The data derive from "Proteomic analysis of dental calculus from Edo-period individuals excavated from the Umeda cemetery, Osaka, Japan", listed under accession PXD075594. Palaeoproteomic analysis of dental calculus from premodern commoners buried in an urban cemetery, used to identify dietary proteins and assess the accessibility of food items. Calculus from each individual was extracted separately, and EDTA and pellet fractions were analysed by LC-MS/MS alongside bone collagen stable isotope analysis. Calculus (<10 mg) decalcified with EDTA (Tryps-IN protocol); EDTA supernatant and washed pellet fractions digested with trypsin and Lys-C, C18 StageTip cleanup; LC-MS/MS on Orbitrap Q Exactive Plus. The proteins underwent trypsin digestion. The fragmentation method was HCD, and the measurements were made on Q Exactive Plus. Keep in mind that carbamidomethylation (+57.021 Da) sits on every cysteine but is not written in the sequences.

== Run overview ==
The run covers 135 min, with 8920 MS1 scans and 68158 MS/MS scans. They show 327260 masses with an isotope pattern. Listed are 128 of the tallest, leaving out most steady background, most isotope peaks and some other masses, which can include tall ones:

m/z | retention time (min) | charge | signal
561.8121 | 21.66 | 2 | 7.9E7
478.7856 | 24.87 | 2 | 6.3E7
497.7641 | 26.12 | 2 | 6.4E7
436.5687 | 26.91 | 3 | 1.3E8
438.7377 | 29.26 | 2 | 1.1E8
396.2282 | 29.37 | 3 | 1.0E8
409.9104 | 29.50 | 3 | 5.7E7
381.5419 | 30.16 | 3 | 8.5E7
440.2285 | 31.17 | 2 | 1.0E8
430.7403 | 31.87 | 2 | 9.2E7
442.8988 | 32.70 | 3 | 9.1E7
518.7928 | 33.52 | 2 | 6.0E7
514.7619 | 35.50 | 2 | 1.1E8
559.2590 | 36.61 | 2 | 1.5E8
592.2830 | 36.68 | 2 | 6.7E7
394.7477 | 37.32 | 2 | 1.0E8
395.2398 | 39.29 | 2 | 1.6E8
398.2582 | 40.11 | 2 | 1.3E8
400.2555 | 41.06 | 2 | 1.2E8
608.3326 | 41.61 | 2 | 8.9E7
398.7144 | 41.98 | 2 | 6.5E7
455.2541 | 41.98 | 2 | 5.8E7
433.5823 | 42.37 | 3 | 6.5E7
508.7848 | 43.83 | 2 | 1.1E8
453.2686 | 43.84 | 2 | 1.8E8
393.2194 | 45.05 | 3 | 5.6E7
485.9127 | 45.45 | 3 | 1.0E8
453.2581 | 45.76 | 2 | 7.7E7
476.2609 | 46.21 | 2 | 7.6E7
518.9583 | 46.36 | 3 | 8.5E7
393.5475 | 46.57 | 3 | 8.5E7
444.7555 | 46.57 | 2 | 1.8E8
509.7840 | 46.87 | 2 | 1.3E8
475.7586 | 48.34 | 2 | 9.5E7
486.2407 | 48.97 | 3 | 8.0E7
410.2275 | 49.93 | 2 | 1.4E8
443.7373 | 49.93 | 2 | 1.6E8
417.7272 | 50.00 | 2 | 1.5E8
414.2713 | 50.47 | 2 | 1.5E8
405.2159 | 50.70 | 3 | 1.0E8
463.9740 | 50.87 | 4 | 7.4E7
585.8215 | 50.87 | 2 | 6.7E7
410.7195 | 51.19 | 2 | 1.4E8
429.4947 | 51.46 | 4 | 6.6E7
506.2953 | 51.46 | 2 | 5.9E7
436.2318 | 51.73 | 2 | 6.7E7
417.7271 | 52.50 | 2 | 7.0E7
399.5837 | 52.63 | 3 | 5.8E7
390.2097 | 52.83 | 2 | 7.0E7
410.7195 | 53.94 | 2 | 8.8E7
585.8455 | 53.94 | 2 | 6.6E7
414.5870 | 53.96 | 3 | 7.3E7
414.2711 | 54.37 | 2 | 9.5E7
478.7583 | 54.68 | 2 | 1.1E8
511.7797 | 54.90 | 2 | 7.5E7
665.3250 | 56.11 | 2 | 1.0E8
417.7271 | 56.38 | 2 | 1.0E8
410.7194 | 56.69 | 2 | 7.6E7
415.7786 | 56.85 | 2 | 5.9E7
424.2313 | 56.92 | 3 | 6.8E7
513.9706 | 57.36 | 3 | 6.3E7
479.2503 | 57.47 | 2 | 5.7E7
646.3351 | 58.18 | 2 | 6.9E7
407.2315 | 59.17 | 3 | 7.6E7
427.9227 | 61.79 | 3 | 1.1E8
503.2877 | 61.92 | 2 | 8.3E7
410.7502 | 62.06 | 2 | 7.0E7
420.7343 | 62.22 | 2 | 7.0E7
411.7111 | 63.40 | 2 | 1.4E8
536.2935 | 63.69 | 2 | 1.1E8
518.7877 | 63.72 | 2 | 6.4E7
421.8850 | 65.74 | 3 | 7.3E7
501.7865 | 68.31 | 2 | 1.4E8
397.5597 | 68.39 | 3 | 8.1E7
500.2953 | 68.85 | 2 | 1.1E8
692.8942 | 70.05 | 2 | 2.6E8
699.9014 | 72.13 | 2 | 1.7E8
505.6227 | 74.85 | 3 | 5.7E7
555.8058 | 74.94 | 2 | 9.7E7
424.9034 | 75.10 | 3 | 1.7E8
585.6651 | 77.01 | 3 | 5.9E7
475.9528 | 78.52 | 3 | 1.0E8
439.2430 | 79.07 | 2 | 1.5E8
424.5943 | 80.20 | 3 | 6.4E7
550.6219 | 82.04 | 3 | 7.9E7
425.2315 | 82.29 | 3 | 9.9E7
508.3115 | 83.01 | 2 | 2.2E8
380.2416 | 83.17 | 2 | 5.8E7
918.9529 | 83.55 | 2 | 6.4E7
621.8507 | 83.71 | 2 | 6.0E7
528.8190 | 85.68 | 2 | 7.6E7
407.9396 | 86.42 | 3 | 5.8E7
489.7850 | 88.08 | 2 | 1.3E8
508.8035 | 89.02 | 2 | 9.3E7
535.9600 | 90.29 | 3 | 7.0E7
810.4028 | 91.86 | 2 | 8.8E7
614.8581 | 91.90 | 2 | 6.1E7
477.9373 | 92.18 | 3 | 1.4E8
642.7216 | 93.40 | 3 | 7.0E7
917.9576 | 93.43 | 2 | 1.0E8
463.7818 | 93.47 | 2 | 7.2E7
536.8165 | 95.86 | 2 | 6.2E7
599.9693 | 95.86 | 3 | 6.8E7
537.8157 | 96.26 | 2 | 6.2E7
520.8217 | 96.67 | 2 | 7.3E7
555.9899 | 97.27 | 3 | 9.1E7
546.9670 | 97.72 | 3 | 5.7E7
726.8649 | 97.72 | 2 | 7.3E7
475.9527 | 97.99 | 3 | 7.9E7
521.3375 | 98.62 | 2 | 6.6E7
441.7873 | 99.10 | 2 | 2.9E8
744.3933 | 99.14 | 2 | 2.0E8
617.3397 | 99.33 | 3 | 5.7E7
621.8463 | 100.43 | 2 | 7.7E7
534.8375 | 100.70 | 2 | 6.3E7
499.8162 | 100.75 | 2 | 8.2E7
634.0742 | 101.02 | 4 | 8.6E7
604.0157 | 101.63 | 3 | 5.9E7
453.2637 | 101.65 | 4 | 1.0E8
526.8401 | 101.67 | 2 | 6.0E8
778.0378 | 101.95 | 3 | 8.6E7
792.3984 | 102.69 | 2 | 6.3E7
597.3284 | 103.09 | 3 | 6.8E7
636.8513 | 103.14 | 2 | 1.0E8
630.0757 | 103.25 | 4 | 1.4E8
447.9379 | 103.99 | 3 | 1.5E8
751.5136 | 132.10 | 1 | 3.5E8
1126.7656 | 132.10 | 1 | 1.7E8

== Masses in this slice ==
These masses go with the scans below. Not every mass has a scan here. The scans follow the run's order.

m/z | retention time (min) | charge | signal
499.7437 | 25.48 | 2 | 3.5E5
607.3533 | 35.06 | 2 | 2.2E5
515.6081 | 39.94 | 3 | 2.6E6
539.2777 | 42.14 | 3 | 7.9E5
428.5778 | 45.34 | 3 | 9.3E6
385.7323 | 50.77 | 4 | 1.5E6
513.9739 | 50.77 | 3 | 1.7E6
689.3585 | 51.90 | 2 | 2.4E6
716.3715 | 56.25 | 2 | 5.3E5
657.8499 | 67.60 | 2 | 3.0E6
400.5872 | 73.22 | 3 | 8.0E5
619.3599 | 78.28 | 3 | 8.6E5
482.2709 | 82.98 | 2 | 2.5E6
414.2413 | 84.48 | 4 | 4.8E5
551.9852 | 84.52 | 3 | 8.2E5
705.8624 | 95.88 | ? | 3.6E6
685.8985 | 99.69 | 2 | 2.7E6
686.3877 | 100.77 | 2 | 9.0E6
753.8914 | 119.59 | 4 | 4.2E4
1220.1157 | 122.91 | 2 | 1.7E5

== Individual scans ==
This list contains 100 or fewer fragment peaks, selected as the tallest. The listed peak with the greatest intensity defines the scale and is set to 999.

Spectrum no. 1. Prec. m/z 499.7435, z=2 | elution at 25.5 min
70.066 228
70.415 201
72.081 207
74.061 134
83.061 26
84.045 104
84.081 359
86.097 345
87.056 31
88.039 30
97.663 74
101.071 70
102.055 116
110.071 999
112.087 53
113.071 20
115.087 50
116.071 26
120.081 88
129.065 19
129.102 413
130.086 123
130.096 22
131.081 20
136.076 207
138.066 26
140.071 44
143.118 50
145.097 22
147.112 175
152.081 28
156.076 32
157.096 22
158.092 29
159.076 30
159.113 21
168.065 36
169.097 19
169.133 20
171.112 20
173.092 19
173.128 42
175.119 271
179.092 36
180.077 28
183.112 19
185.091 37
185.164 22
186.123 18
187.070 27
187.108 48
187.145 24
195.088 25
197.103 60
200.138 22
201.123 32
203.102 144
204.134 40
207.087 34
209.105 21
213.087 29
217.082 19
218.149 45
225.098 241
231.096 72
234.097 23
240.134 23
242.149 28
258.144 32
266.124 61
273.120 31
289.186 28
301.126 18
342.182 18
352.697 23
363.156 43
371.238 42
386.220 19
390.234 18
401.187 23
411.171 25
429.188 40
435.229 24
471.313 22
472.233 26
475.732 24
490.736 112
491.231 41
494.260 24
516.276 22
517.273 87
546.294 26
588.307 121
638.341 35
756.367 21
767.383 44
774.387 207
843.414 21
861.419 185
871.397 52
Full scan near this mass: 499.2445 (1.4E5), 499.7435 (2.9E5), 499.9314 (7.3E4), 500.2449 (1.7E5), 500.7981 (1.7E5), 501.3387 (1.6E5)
Peptide: HSWAGAVDR
Estimated confidence: 85%
What each peak is: 175.119 -> y1+ +R, 517.273 -> y5+, 588.307 -> y6+ +A, 774.387 -> y7+ +W, 861.419 -> y8+ +S, 225.098 -> b2+ +HS, 158.092 -> y1-NH3+, 273.120 -> y2-NH3+, 843.414 -> y8-H2O+, 207.087 -> b2-H2O+, 197.103 -> a2+, 490.736 -> precursor-H2O++, 491.231 -> precursor-NH3++, 72.081 -> immonium V, 88.039 -> immonium D, 110.071 -> immonium H, 112.087 -> immonium R-NH3

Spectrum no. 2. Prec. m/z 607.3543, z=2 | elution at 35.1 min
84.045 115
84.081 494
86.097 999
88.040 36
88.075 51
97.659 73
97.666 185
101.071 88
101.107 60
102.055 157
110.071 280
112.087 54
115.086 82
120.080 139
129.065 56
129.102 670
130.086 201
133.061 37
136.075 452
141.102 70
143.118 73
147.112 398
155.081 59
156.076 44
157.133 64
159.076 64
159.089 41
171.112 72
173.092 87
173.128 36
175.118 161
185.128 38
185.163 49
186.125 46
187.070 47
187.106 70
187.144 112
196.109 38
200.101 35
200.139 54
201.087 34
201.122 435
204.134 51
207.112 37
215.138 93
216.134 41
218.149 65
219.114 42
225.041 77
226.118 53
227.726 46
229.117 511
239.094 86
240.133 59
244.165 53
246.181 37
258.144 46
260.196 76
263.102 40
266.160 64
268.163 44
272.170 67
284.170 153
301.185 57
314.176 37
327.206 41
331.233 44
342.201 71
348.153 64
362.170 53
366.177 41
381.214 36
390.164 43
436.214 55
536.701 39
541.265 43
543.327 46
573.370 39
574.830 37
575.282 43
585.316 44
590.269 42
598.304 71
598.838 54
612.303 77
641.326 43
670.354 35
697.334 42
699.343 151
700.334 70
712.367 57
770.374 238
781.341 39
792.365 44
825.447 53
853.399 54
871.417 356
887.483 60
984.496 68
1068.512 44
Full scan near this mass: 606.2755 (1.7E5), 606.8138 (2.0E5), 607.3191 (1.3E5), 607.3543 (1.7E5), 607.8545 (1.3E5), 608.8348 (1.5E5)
Peptide: no reliable match

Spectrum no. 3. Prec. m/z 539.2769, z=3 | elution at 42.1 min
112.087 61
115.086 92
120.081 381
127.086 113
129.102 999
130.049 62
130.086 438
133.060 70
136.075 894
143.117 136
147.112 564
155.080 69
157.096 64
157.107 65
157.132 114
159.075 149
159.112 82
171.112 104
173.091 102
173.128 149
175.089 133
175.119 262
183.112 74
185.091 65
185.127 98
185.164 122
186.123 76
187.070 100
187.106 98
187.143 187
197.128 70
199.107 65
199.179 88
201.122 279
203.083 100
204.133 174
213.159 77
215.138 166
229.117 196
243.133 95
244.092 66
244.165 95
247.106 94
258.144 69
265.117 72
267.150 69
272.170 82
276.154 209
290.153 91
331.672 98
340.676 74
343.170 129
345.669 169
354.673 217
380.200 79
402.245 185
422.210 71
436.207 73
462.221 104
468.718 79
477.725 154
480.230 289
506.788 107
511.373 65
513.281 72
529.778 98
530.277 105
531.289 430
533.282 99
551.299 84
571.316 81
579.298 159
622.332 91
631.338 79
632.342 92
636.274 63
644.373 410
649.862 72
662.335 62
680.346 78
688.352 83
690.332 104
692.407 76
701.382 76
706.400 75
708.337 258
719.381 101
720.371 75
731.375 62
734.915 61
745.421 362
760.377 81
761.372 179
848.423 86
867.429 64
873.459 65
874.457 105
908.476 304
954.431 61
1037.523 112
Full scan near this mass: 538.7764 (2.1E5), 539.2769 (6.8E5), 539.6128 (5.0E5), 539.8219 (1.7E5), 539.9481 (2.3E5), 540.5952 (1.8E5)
Peptide: EGRHVEYTLEQVR
Estimated confidence: 99%
What each peak is: 175.119 -> y1+ +R, 402.245 -> y3+ +QV, 531.289 -> y4+ +E, 644.373 -> y5+ +L, 745.421 -> y6+ +T, 908.476 -> y7+ +Y, 1037.523 -> y8+ +E, 187.070 -> b2+ +EG, 343.170 -> b3+ +R, 480.230 -> b4+ +H, 579.298 -> b5+ +V, 290.153 -> b5++, 708.337 -> b6+ +E, 354.673 -> b6++, 436.207 -> b7++ +Y, 157.107 -> y1-H2O+, 513.281 -> y4-H2O+, 462.221 -> b4-H2O+, 690.332 -> b6-H2O+, 345.669 -> b6-H2O++, 954.431 -> b8-H2O+, 477.725 -> b8-H2O++, 159.075 -> a2+, 551.299 -> a5+, 680.346 -> a6+, 533.282 -> precursor-H2O+++, 112.087 -> immonium R-NH3, 136.075 -> immonium Y

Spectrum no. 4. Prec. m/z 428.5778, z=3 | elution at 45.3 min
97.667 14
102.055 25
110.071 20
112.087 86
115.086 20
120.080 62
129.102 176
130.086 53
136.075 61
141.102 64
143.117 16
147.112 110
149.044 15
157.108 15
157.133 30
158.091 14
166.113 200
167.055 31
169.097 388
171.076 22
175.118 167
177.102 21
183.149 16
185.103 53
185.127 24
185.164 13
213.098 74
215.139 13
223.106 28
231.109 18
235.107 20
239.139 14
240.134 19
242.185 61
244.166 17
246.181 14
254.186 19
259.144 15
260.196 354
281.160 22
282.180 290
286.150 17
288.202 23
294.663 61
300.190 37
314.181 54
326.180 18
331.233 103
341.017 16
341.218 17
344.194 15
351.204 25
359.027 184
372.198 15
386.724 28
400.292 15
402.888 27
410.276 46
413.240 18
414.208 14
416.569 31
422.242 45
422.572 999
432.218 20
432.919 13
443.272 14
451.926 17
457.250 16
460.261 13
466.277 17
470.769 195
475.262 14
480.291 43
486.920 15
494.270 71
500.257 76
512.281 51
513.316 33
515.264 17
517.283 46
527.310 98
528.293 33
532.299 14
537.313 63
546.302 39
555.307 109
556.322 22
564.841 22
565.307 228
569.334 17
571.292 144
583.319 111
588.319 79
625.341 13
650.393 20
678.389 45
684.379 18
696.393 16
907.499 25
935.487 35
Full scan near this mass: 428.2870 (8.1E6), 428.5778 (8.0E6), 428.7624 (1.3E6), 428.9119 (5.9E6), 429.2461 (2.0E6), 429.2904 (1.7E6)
Peptide: SLREPLQERR
Estimated confidence: 98%
What each peak is: 175.118 -> y1+ +R, 166.113 -> y2++ +R, 460.261 -> y3+ +E, 588.319 -> y4+ +Q, 294.663 -> y4++, 351.204 -> y5++ +L, 583.319 -> b5+, 555.307 -> b9++, 157.108 -> y1-H2O+, 158.091 -> y1-NH3+, 571.292 -> y4-NH3+, 286.150 -> y4-NH3++, 684.379 -> y5-NH3+, 565.307 -> b5-H2O+, 678.389 -> b6-H2O+, 935.487 -> b8-H2O+, 546.302 -> b9-H2O++, 422.572 -> precursor-H2O+++, 414.208 -> internal QER, 102.055 -> immonium E, 112.087 -> immonium R-NH3

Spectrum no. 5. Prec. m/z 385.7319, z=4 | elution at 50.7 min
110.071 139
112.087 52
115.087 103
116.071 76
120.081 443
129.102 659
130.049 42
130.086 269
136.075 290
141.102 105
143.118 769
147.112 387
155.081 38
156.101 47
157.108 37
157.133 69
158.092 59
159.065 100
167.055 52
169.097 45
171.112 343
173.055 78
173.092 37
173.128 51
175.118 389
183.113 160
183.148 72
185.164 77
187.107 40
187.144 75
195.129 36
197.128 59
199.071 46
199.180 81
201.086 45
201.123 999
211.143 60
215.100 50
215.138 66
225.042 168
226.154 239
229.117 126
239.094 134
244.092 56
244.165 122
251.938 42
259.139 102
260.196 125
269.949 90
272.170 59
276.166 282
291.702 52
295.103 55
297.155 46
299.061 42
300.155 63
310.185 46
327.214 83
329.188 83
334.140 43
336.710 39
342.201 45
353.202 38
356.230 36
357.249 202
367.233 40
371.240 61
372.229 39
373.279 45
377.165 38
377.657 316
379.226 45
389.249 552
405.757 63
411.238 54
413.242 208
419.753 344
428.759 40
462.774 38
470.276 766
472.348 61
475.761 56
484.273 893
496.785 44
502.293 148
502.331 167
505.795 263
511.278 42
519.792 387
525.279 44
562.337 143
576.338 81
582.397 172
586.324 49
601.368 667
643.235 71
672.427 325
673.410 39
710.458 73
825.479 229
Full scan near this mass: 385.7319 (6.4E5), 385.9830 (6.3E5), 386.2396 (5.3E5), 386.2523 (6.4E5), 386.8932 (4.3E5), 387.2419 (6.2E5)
Peptide: GLRVARANEALLTR
Estimated confidence: 99%
What each peak is: 175.118 -> y1+ +R, 276.166 -> y2+ +T, 389.249 -> y3+ +L, 195.129 -> y3++, 502.331 -> y4+ +L, 171.112 -> b2+ +GL, 327.214 -> b3+ +R, 419.753 -> b8++, 484.273 -> b9++ +E, 519.792 -> b10++ +A, 576.338 -> b11++ +L, 157.108 -> y1-H2O+, 158.092 -> y1-NH3+, 259.139 -> y2-NH3+, 371.240 -> y3-H2O+, 310.185 -> b3-NH3+, 411.238 -> b8-NH3++, 475.761 -> b9-NH3++, 511.278 -> b10-NH3++, 143.118 -> a2+, 112.087 -> immonium R-NH3

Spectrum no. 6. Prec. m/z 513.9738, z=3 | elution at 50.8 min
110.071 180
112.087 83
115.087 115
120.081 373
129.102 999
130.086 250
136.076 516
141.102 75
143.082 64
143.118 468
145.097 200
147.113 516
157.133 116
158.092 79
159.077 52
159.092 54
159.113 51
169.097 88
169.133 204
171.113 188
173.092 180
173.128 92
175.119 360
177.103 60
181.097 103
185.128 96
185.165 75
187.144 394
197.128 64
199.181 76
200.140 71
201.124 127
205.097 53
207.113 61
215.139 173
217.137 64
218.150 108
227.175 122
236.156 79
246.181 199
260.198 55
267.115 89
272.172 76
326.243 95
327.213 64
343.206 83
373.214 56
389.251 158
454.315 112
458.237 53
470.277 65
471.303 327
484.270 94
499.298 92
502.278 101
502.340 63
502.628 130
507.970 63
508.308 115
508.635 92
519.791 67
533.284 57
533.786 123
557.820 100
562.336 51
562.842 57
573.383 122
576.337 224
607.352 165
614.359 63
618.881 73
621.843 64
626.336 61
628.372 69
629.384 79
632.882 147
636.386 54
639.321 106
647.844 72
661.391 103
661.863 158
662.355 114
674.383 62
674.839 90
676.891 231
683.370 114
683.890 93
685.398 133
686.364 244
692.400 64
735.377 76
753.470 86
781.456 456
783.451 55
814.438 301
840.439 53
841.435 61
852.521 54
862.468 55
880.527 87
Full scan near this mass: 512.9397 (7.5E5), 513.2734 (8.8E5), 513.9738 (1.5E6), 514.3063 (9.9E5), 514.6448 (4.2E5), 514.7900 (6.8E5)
The same neutral mass as scan 5, at another charge and at about the same time. Shared peaks include that scan's b2+, b3+, b9++, b10++, b11++, y1+, y3+ and y4+.
Peptide: GLRVARANEALLTR
Estimated confidence: 99%
What each peak is: 175.119 -> y1+ +R, 389.251 -> y3+ +LT, 502.340 -> y4+ +L, 573.383 -> y5+ +A, 557.820 -> y10++, 607.352 -> y11++ +V, 685.398 -> y12++ +R, 171.113 -> b2+ +GL, 327.213 -> b3+ +R, 484.270 -> b9++, 519.791 -> b10++ +A, 576.337 -> b11++ +L, 632.882 -> b12++ +L, 158.092 -> y1-NH3+, 676.891 -> y12-NH3++, 636.386 -> b6-NH3+, 143.118 -> a2+, 507.970 -> precursor-H2O+++, 508.308 -> precursor-NH3+++, 112.087 -> immonium R-NH3

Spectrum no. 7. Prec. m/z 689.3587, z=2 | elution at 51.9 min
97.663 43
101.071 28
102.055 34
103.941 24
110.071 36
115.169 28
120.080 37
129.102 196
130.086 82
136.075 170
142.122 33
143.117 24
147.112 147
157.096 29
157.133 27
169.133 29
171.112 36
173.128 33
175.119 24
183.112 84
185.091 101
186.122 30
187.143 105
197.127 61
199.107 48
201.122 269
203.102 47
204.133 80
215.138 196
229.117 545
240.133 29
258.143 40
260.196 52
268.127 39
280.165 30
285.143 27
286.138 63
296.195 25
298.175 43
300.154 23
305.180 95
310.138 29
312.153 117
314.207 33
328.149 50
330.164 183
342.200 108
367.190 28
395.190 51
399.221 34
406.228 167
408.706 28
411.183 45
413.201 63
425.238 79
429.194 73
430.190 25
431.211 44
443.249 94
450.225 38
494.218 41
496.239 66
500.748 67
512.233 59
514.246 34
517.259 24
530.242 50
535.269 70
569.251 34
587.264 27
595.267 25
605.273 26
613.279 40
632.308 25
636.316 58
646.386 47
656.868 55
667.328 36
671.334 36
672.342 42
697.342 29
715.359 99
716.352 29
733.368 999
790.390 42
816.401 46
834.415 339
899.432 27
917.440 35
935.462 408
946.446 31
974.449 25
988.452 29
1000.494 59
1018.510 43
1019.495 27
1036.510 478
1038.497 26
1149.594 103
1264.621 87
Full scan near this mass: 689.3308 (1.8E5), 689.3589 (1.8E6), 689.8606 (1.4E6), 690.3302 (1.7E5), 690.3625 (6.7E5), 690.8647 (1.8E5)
Peptide: IDITTTPTETTGK
Estimated confidence: 99%
What each peak is: 147.112 -> y1+ +K, 204.133 -> y2+ +G, 305.180 -> y3+ +T, 406.228 -> y4+ +T, 535.269 -> y5+ +E, 636.316 -> y6+ +T, 733.368 -> y7+ +P, 367.190 -> y7++, 834.415 -> y8+ +T, 935.462 -> y9+ +T, 1036.510 -> y10+ +T, 1149.594 -> y11+ +I, 1264.621 -> y12+ +D, 229.117 -> b2+ +ID, 342.200 -> b3+ +I, 443.249 -> b4+ +T, 129.102 -> y1-H2O+, 130.086 -> y1-NH3+, 186.122 -> y2-H2O+, 517.259 -> y5-H2O+, 715.359 -> y7-H2O+, 816.401 -> y8-H2O+, 408.706 -> y8-H2O++, 425.238 -> b4-H2O+, 201.122 -> a2+, 314.207 -> a3+, 171.112 -> internal TP-CO, 185.091 -> internal TT-H2O, 187.143 -> internal IT-CO, 197.127 -> internal IT-H2O, 199.107 -> internal TP, 203.102 -> internal TT, 215.138 -> internal IT, 300.154 -> internal TTP, 310.138 -> internal PTE-H2O, 312.153 -> internal DIT-H2O, 328.149 -> internal PTE, 330.164 -> internal DIT, 429.194 -> internal TPTE, 431.211 -> internal DITT, 530.242 -> internal PTETT, 587.264 -> internal PTETTG, 102.055 -> immonium E

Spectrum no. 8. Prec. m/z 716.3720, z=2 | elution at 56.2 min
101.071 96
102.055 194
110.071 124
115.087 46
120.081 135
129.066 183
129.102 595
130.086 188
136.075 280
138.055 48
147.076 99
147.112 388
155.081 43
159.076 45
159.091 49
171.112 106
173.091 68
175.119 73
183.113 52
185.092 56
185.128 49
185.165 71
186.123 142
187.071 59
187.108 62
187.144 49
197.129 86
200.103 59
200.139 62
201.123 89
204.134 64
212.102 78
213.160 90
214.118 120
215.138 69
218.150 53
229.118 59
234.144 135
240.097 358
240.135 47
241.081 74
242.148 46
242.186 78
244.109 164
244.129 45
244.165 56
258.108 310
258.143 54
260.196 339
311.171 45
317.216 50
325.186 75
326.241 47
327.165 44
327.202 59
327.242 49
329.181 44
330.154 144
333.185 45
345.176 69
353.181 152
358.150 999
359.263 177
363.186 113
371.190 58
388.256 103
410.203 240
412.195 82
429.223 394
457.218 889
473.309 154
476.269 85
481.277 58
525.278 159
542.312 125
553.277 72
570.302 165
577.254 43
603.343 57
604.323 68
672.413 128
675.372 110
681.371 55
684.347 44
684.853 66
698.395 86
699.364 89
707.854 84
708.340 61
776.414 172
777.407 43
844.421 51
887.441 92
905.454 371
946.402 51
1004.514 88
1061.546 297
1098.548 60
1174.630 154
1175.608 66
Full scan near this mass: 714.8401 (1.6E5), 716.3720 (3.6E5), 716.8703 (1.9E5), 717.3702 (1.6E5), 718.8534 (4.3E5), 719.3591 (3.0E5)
Peptide: EQLGVETAQIESK
Estimated confidence: 99%
What each peak is: 147.112 -> y1+ +K, 234.144 -> y2+ +S, 363.186 -> y3+ +E, 476.269 -> y4+ +I, 604.323 -> y5+ +Q, 675.372 -> y6+ +A, 776.414 -> y7+ +T, 905.454 -> y8+ +E, 1004.514 -> y9+ +V, 1061.546 -> y10+ +G, 1174.630 -> y11+ +L, 258.108 -> b2+ +EQ, 371.190 -> b3+ +L, 129.102 -> y1-H2O+, 130.086 -> y1-NH3+, 345.176 -> y3-H2O+, 329.181 -> y6-H2O++, 887.441 -> y8-H2O+, 240.097 -> b2-H2O+, 241.081 -> b2-NH3+, 353.181 -> b3-H2O+, 410.203 -> b4-H2O+, 102.055 -> a1+, 707.854 -> precursor-NH3++, 101.071 -> immonium Q

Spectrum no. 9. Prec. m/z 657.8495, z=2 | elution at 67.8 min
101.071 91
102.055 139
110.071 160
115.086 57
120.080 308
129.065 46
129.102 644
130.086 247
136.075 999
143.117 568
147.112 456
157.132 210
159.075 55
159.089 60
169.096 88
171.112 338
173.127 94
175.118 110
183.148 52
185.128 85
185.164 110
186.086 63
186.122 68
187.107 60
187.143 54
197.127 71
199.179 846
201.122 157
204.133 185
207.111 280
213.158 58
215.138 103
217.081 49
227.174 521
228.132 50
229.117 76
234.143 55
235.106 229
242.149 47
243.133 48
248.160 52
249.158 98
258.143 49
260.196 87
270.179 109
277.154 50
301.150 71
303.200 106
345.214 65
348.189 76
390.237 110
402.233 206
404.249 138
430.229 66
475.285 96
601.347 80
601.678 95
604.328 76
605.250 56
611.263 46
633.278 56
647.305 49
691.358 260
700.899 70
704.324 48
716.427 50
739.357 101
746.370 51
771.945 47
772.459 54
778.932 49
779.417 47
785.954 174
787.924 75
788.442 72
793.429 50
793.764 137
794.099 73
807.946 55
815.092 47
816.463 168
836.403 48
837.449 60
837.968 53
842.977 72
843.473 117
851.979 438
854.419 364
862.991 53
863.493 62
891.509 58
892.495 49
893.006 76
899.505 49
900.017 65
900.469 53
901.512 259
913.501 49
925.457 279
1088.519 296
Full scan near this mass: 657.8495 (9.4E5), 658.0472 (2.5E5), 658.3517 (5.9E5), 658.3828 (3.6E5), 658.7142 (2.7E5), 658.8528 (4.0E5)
Peptide: LLYAYSEATVGK
Estimated confidence: 99%
What each peak is: 147.112 -> y1+ +K, 204.133 -> y2+ +G, 303.200 -> y3+ +V, 404.249 -> y4+ +T, 475.285 -> y5+ +A, 604.328 -> y6+ +E, 691.358 -> y7+ +S, 854.419 -> y8+ +Y, 925.457 -> y9+ +A, 1088.519 -> y10+ +Y, 227.174 -> b2+ +LL, 390.237 -> b3+ +Y, 129.102 -> y1-H2O+, 130.086 -> y1-NH3+, 186.122 -> y2-H2O+, 187.107 -> y2-NH3+, 836.403 -> y8-H2O+, 199.179 -> a2+, 258.143 -> internal TVG, 348.189 -> internal LYA, 102.055 -> immonium E, 136.075 -> immonium Y

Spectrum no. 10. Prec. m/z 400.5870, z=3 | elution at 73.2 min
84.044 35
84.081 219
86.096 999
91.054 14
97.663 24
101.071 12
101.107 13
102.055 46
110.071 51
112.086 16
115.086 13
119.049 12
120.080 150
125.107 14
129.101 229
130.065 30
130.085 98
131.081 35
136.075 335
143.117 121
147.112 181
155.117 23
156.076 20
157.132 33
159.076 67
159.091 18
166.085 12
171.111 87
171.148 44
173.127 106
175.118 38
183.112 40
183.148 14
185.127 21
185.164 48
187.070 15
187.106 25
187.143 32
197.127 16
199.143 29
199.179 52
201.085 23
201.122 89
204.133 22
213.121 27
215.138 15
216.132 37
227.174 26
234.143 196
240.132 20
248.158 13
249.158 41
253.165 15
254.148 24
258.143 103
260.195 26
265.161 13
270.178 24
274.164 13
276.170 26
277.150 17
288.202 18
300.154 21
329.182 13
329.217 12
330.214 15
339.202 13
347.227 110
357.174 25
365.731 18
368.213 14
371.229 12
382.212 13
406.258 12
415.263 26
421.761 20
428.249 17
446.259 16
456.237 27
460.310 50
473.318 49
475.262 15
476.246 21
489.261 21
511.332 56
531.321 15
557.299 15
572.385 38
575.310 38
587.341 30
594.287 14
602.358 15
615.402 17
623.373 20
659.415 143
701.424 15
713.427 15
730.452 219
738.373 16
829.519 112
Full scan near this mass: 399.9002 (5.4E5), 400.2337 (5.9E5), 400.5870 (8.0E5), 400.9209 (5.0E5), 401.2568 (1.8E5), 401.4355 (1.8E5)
Peptide: LSAVVASVLRGK
Estimated confidence: 99%
What each peak is: 147.112 -> y1+ +K, 204.133 -> y2+ +G, 473.318 -> y4+ +LR, 572.385 -> y5+ +V, 659.415 -> y6+ +S, 330.214 -> y6++, 730.452 -> y7+ +A, 365.731 -> y7++, 829.519 -> y8+ +V, 415.263 -> y8++, 201.122 -> b2+ +LS, 371.229 -> b4+ +AV, 129.101 -> y1-H2O+, 130.085 -> y1-NH3+, 187.106 -> y2-NH3+, 713.427 -> y7-NH3+, 406.258 -> y8-H2O++, 183.112 -> b2-H2O+, 254.148 -> b3-H2O+, 173.127 -> a2+, 131.081 -> internal SA-CO, 143.117 -> internal AV-CO, 159.076 -> internal SA, 171.111 -> internal AV, 171.148 -> internal VV-CO, 199.143 -> internal VV, 240.132 -> internal SAV-H2O, 258.143 -> internal SAV, 270.178 -> internal AVV, 84.081 -> immonium K-NH3, 86.096 -> immonium L/I, 101.107 -> immonium K, 112.086 -> immonium R-NH3

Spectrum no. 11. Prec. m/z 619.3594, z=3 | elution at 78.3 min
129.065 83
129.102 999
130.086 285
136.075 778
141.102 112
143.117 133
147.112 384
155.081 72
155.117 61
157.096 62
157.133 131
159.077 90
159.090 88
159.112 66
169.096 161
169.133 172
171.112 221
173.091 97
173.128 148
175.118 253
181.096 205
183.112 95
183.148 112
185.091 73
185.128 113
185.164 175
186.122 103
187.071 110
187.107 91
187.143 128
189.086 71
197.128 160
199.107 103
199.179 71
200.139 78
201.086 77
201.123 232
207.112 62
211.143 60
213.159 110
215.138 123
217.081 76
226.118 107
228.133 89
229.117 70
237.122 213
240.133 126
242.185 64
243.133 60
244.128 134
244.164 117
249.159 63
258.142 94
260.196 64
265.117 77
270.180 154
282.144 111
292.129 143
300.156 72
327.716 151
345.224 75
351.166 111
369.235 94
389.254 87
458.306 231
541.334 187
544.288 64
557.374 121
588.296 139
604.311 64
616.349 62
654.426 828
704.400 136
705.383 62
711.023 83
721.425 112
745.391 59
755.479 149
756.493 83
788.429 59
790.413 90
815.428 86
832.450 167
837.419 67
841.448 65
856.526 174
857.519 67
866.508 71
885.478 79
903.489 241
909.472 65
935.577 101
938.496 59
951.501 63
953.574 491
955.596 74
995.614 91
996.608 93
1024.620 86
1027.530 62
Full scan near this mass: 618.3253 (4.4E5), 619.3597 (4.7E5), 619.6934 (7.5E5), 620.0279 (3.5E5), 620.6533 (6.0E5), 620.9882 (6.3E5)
Peptide: KIVAEYQAPTTPVIVAR
Estimated confidence: 99%
What each peak is: 175.118 -> y1+ +R, 345.224 -> y3+ +VA, 458.306 -> y4+ +I, 557.374 -> y5+ +V, 654.426 -> y6+ +P, 327.716 -> y6++, 755.479 -> y7+ +T, 856.526 -> y8+ +T, 953.574 -> y9+ +P, 1024.620 -> y10+ +A, 242.185 -> b2+ +KI, 541.334 -> b5+ +VAE, 704.400 -> b6+ +Y, 832.450 -> b7+ +Q, 903.489 -> b8+ +A, 369.235 -> y7-H2O++, 815.428 -> b7-NH3+, 885.478 -> b8-H2O+, 282.144 -> internal VAE-H2O, 300.156 -> internal VAE, 136.075 -> immonium Y

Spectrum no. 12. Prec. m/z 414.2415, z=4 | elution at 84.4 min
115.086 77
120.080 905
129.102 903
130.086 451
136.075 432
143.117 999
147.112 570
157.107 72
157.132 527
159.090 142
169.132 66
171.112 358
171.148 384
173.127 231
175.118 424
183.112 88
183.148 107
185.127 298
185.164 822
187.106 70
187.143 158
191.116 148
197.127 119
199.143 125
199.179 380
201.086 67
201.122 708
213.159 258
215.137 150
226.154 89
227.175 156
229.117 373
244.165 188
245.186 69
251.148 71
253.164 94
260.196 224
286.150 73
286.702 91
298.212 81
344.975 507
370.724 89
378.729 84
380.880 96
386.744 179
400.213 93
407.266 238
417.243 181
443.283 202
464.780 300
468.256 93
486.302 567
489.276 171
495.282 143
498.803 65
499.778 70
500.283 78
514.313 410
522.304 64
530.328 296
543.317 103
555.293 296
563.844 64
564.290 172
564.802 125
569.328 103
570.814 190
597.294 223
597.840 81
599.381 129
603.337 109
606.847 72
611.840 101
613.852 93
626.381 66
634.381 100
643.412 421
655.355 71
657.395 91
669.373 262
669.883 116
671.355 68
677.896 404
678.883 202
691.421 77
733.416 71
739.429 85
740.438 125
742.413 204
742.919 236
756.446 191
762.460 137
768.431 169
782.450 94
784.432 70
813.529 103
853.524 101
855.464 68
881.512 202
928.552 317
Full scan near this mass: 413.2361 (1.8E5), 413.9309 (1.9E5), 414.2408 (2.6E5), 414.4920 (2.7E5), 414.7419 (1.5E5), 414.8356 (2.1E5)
Peptide: AVESIRELGWRLPK
Estimated confidence: 90%
What each peak is: 147.112 -> y1+ +K, 244.165 -> y2+ +P, 756.446 -> y6+, 378.729 -> y6++, 634.381 -> y10++, 677.896 -> y11++ +S, 742.413 -> y12++ +E, 495.282 -> y12+++, 171.112 -> b2+ +AV, 129.102 -> y1-H2O+, 130.086 -> y1-NH3+, 226.154 -> y2-H2O+, 739.429 -> y6-NH3+, 569.328 -> y9-NH3++, 733.416 -> y12-H2O++, 143.117 -> a2+, 159.090 -> immonium W, 742.919 -> y12++ iso1

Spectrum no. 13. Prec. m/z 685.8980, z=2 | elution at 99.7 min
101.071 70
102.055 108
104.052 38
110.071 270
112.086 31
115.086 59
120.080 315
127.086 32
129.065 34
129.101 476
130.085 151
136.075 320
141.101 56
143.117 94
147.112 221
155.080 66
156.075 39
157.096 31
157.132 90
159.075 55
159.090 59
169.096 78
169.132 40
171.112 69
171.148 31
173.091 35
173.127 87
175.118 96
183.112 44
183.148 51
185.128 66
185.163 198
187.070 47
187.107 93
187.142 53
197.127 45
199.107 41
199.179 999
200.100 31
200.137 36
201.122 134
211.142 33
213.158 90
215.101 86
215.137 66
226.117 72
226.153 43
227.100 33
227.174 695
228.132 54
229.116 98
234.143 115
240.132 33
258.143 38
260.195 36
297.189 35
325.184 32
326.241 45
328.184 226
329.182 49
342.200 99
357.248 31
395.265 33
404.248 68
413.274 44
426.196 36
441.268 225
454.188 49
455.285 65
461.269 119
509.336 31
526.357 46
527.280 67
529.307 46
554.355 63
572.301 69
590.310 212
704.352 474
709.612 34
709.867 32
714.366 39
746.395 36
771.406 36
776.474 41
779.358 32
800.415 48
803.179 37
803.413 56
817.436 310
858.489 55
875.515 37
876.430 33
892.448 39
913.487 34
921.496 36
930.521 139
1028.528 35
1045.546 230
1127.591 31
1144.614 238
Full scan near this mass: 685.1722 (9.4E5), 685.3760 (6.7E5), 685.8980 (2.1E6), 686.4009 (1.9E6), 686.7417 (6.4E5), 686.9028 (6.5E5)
Peptide: LIVDLINEGGISK
Estimated confidence: 99%
What each peak is: 147.112 -> y1+ +K, 234.143 -> y2+ +S, 404.248 -> y4+ +GI, 461.269 -> y5+ +G, 590.310 -> y6+ +E, 704.352 -> y7+ +N, 817.436 -> y8+ +I, 930.521 -> y9+ +L, 1045.546 -> y10+ +D, 1144.614 -> y11+ +V, 227.174 -> b2+ +LI, 326.241 -> b3+ +V, 441.268 -> b4+ +D, 554.355 -> b5+ +L, 129.101 -> y1-H2O+, 130.085 -> y1-NH3+, 572.301 -> y6-H2O+, 800.415 -> y8-NH3+, 913.487 -> y9-NH3+, 1028.528 -> y10-NH3+, 1127.591 -> y11-NH3+, 199.179 -> a2+, 413.274 -> a4+, 526.357 -> a5+, 143.117 -> internal GI-CO, 159.075 -> internal EG-CO, 171.112 -> internal GI, 173.127 -> internal IS-CO, 183.112 -> internal IS-H2O, 185.163 -> internal IV-CO, 187.070 -> internal EG, 187.107 -> internal VD-CO, 200.137 -> internal IN-CO, 201.122 -> internal IS, 213.158 -> internal IV, 215.101 -> internal VD, 228.132 -> internal IN, 229.116 -> internal DL, 240.132 -> internal GIS-H2O, 258.143 -> internal GIS, 328.184 -> internal IVD, 342.200 -> internal DLI, 102.055 -> immonium E

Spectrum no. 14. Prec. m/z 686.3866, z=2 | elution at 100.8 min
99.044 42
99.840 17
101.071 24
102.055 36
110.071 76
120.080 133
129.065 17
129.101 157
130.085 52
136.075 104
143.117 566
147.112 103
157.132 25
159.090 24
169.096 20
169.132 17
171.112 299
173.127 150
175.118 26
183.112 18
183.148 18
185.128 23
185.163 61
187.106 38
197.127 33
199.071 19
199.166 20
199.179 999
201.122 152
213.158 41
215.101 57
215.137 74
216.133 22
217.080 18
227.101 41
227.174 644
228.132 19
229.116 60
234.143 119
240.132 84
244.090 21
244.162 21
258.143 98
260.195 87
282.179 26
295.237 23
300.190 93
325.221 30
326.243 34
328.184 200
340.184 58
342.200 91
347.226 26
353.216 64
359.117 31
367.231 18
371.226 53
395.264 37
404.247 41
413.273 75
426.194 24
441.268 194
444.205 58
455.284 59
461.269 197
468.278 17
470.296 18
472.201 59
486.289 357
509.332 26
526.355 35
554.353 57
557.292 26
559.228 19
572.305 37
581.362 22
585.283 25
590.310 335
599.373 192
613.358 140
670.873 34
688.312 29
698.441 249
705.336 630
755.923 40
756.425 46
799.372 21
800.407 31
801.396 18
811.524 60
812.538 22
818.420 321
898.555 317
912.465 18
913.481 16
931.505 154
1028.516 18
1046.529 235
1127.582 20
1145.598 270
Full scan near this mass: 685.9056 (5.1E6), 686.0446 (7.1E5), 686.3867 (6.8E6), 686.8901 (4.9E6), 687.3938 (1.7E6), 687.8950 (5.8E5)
Compared with scan 13, the neutral mass is about 0.98 Da heavier. Recurring here: that scan's b3+, b4+, b5+, y1+, y2+, y4+, y5+ and y6+. Shifted by that mass: scan 13's y7+ to 705.336, y8+ to 818.420, y9+ to 931.505, y10+ to 1046.529, y11+ to 1145.598.
Peptide: LIVDLIN(+0.98)EGGISK
Estimated confidence: 99%
What each peak is: 147.112 -> y1+ +K, 234.143 -> y2+ +S, 347.226 -> y3+ +I, 404.247 -> y4+ +G, 461.269 -> y5+ +G, 590.310 -> y6+ +E, 705.336 -> y7+ +N(+0.98), 818.420 -> y8+ +I, 931.505 -> y9+ +L, 1046.529 -> y10+ +D, 1145.598 -> y11+ +V, 227.174 -> b2+ +LI, 326.243 -> b3+ +V, 441.268 -> b4+ +D, 554.353 -> b5+ +L, 129.101 -> y1-H2O+, 130.085 -> y1-NH3+, 216.133 -> y2-H2O+, 572.305 -> y6-H2O+, 688.312 -> y7-NH3+, 800.407 -> y8-H2O+, 801.396 -> y8-NH3+, 1028.516 -> y10-H2O+, 1127.582 -> y11-H2O+, 199.179 -> a2+, 413.273 -> a4+, 526.355 -> a5+, 143.117 -> internal GI-CO, 171.112 -> internal GI, 173.127 -> internal IS-CO, 183.112 -> internal IS-H2O, 185.163 -> internal IV-CO, 187.106 -> internal VD-CO, 201.122 -> internal IS, 213.158 -> internal IV, 215.101 -> internal VD, 228.132 -> internal GGI, 229.116 -> internal DL, 240.132 -> internal GIS-H2O, 244.090 -> internal EGG, 258.143 -> internal GIS, 328.184 -> internal IVD, 342.200 -> internal DLI, 359.117 -> internal N(+0.98)EGG, 102.055 -> immonium E

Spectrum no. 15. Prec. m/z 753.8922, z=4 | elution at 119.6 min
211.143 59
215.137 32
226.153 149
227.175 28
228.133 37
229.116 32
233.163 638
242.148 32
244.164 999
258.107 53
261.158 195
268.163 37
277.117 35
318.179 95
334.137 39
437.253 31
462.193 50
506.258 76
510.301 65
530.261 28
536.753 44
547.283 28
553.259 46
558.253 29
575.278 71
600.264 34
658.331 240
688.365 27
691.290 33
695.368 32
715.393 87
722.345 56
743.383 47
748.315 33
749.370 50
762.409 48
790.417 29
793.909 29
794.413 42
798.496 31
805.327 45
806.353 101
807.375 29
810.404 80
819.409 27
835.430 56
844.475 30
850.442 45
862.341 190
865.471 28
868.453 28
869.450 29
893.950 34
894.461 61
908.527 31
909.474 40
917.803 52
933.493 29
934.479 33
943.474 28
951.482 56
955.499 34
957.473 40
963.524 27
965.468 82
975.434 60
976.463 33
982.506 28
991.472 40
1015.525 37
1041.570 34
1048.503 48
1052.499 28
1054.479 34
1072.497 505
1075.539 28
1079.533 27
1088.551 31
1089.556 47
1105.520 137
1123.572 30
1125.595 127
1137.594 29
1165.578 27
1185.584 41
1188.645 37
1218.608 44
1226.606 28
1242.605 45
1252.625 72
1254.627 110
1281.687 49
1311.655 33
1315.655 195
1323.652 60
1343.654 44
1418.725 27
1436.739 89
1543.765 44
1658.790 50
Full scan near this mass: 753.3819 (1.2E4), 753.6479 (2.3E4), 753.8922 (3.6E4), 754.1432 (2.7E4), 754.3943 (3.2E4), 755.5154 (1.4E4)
Peptide: FLGFEQIFKN(+0.98)SLTGLPIGGGKGGADFDPK picked at isotope +1
Estimated confidence: 90%
What each peak is: 244.164 -> y2+ +PK, 506.258 -> y4+ +FD, 806.353 -> y8+, 991.472 -> y10+ +GK, 1048.503 -> y11+ +G, 1105.520 -> y12+ +G, 553.259 -> y12++, 1218.608 -> y13+ +I, 1315.655 -> y14+ +P, 658.331 -> y14++, 743.383 -> y16++ +GL, 793.909 -> y17++ +T, 850.442 -> y18++ +L, 893.950 -> y19++ +S, 951.482 -> y20++ +N(+0.98), 1015.525 -> y21++ +K, 917.803 -> y27+++, 955.499 -> y28+++ +L, 261.158 -> b2+ +FL, 318.179 -> b3+ +G, 722.345 -> b6+ +FEQ, 835.430 -> b7+ +I, 982.506 -> b8+ +F, 226.153 -> y2-H2O+, 965.468 -> b8-NH3+, 547.283 -> b9-NH3++, 1123.572 -> b22-NH3++, 233.163 -> a2+, 749.370 -> precursor-NH3++++, 211.143 -> internal LP, 215.137 -> internal LT, 228.133 -> internal IGG, 242.148 -> internal QI, 258.107 -> internal EQ, 268.163 -> internal GLP, 277.117 -> internal FE, 334.137 -> internal GFE, 462.193 -> internal GFEQ, 510.301 -> internal PIGGGK, 794.413 -> y17++ iso1

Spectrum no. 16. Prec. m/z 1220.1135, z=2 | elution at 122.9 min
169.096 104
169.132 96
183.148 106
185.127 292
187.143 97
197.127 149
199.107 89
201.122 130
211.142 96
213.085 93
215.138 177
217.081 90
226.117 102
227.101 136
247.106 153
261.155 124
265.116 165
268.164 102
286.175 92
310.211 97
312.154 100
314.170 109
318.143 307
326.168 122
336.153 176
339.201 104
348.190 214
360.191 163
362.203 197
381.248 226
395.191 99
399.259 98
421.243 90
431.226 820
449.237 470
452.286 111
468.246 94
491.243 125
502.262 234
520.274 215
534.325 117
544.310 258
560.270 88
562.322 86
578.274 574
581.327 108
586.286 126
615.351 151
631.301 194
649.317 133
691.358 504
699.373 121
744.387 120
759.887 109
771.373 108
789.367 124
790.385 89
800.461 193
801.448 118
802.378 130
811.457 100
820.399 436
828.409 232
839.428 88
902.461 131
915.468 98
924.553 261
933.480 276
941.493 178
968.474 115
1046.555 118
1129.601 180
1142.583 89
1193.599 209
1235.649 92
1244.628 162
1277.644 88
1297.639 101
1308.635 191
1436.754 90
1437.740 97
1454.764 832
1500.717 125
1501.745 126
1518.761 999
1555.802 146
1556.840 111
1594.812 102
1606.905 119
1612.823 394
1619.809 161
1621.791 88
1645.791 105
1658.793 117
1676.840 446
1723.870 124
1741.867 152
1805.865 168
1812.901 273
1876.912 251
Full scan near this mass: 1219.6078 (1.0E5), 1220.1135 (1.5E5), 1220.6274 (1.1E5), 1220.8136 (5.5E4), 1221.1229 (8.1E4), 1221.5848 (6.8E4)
Peptide: IAYTIAEGTPIDM(+15.99)LLELSETNK picked at isotope +1
Estimated confidence: 90%
What each peak is: 261.155 -> y2+ +NK, 362.203 -> y3+ +T, 491.243 -> y4+ +E, 578.274 -> y5+ +S, 691.358 -> y6+ +L, 820.399 -> y7+ +E, 933.480 -> y8+ +L, 1046.555 -> y9+ +L, 1193.599 -> y10+ +M(+15.99), 1308.635 -> y11+ +D, 1518.761 -> y13+ +PI, 759.887 -> y13++, 1619.809 -> y14+ +T, 1676.840 -> y15+ +G, 1805.865 -> y16+ +E, 1876.912 -> y17+ +A, 185.127 -> b2+ +IA, 348.190 -> b3+ +Y, 449.237 -> b4+ +T, 562.322 -> b5+ +I, 560.270 -> y5-H2O+, 915.468 -> y8-H2O+, 1129.601 -> y10-CH4SO+, 1244.628 -> y11-CH4SO+, 1454.764 -> y13-CH4SO+, 1501.745 -> y13-NH3+, 1555.802 -> y14-CH4SO+, 1612.823 -> y15-CH4SO+, 1741.867 -> y16-CH4SO+, 1812.901 -> y17-CH4SO+, 431.226 -> b4-H2O+, 544.310 -> b5-H2O+, 615.351 -> b6-H2O+, 744.387 -> b7-H2O+, 902.461 -> b9-H2O+, 421.243 -> a4+, 534.325 -> a5+, 183.148 -> internal PI-CO, 187.143 -> internal TI-CO, 197.127 -> internal TI-H2O, 199.107 -> internal TP, 201.122 -> internal LS, 211.142 -> internal PI, 215.138 -> internal TI, 217.081 -> internal SE, 247.106 -> internal YT-H2O, 265.116 -> internal YT, 268.164 -> internal TIA-H2O, 286.175 -> internal TIA, 314.170 -> internal IAE, 318.143 -> internal AYT-H2O, 326.168 -> internal PID, 336.153 -> internal AYT, 586.286 -> internal PIDM(+15.99)L, 699.373 -> internal PIDM(+15.99)LL

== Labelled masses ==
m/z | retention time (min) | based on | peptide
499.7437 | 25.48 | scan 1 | HSWAGAVDR
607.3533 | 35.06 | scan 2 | no label
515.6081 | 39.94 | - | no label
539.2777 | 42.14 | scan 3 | EGRHVEYTLEQVR
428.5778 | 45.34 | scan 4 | SLREPLQERR
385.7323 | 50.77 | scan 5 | GLRVARANEALLTR
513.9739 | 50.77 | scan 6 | GLRVARANEALLTR
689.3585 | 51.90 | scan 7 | IDITTTPTETTGK
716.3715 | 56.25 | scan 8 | EQLGVETAQIESK
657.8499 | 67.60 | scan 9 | LLYAYSEATVGK
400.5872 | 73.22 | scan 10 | LSAVVASVLRGK
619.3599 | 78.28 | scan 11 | KIVAEYQAPTTPVIVAR
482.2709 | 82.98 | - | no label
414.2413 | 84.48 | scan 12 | AVESIRELGWRLPK
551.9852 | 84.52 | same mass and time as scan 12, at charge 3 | AVESIRELGWRLPK
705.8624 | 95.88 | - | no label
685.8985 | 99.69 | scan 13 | LIVDLINEGGISK
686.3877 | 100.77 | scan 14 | LIVDLIN(+0.98)EGGISK
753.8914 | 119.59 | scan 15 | FLGFEQIFKN(+0.98)SLTGLPIGGGKGGADFDPK picked at isotope +1
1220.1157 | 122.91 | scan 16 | IAYTIAEGTPIDM(+15.99)LLELSETNK picked at isotope +1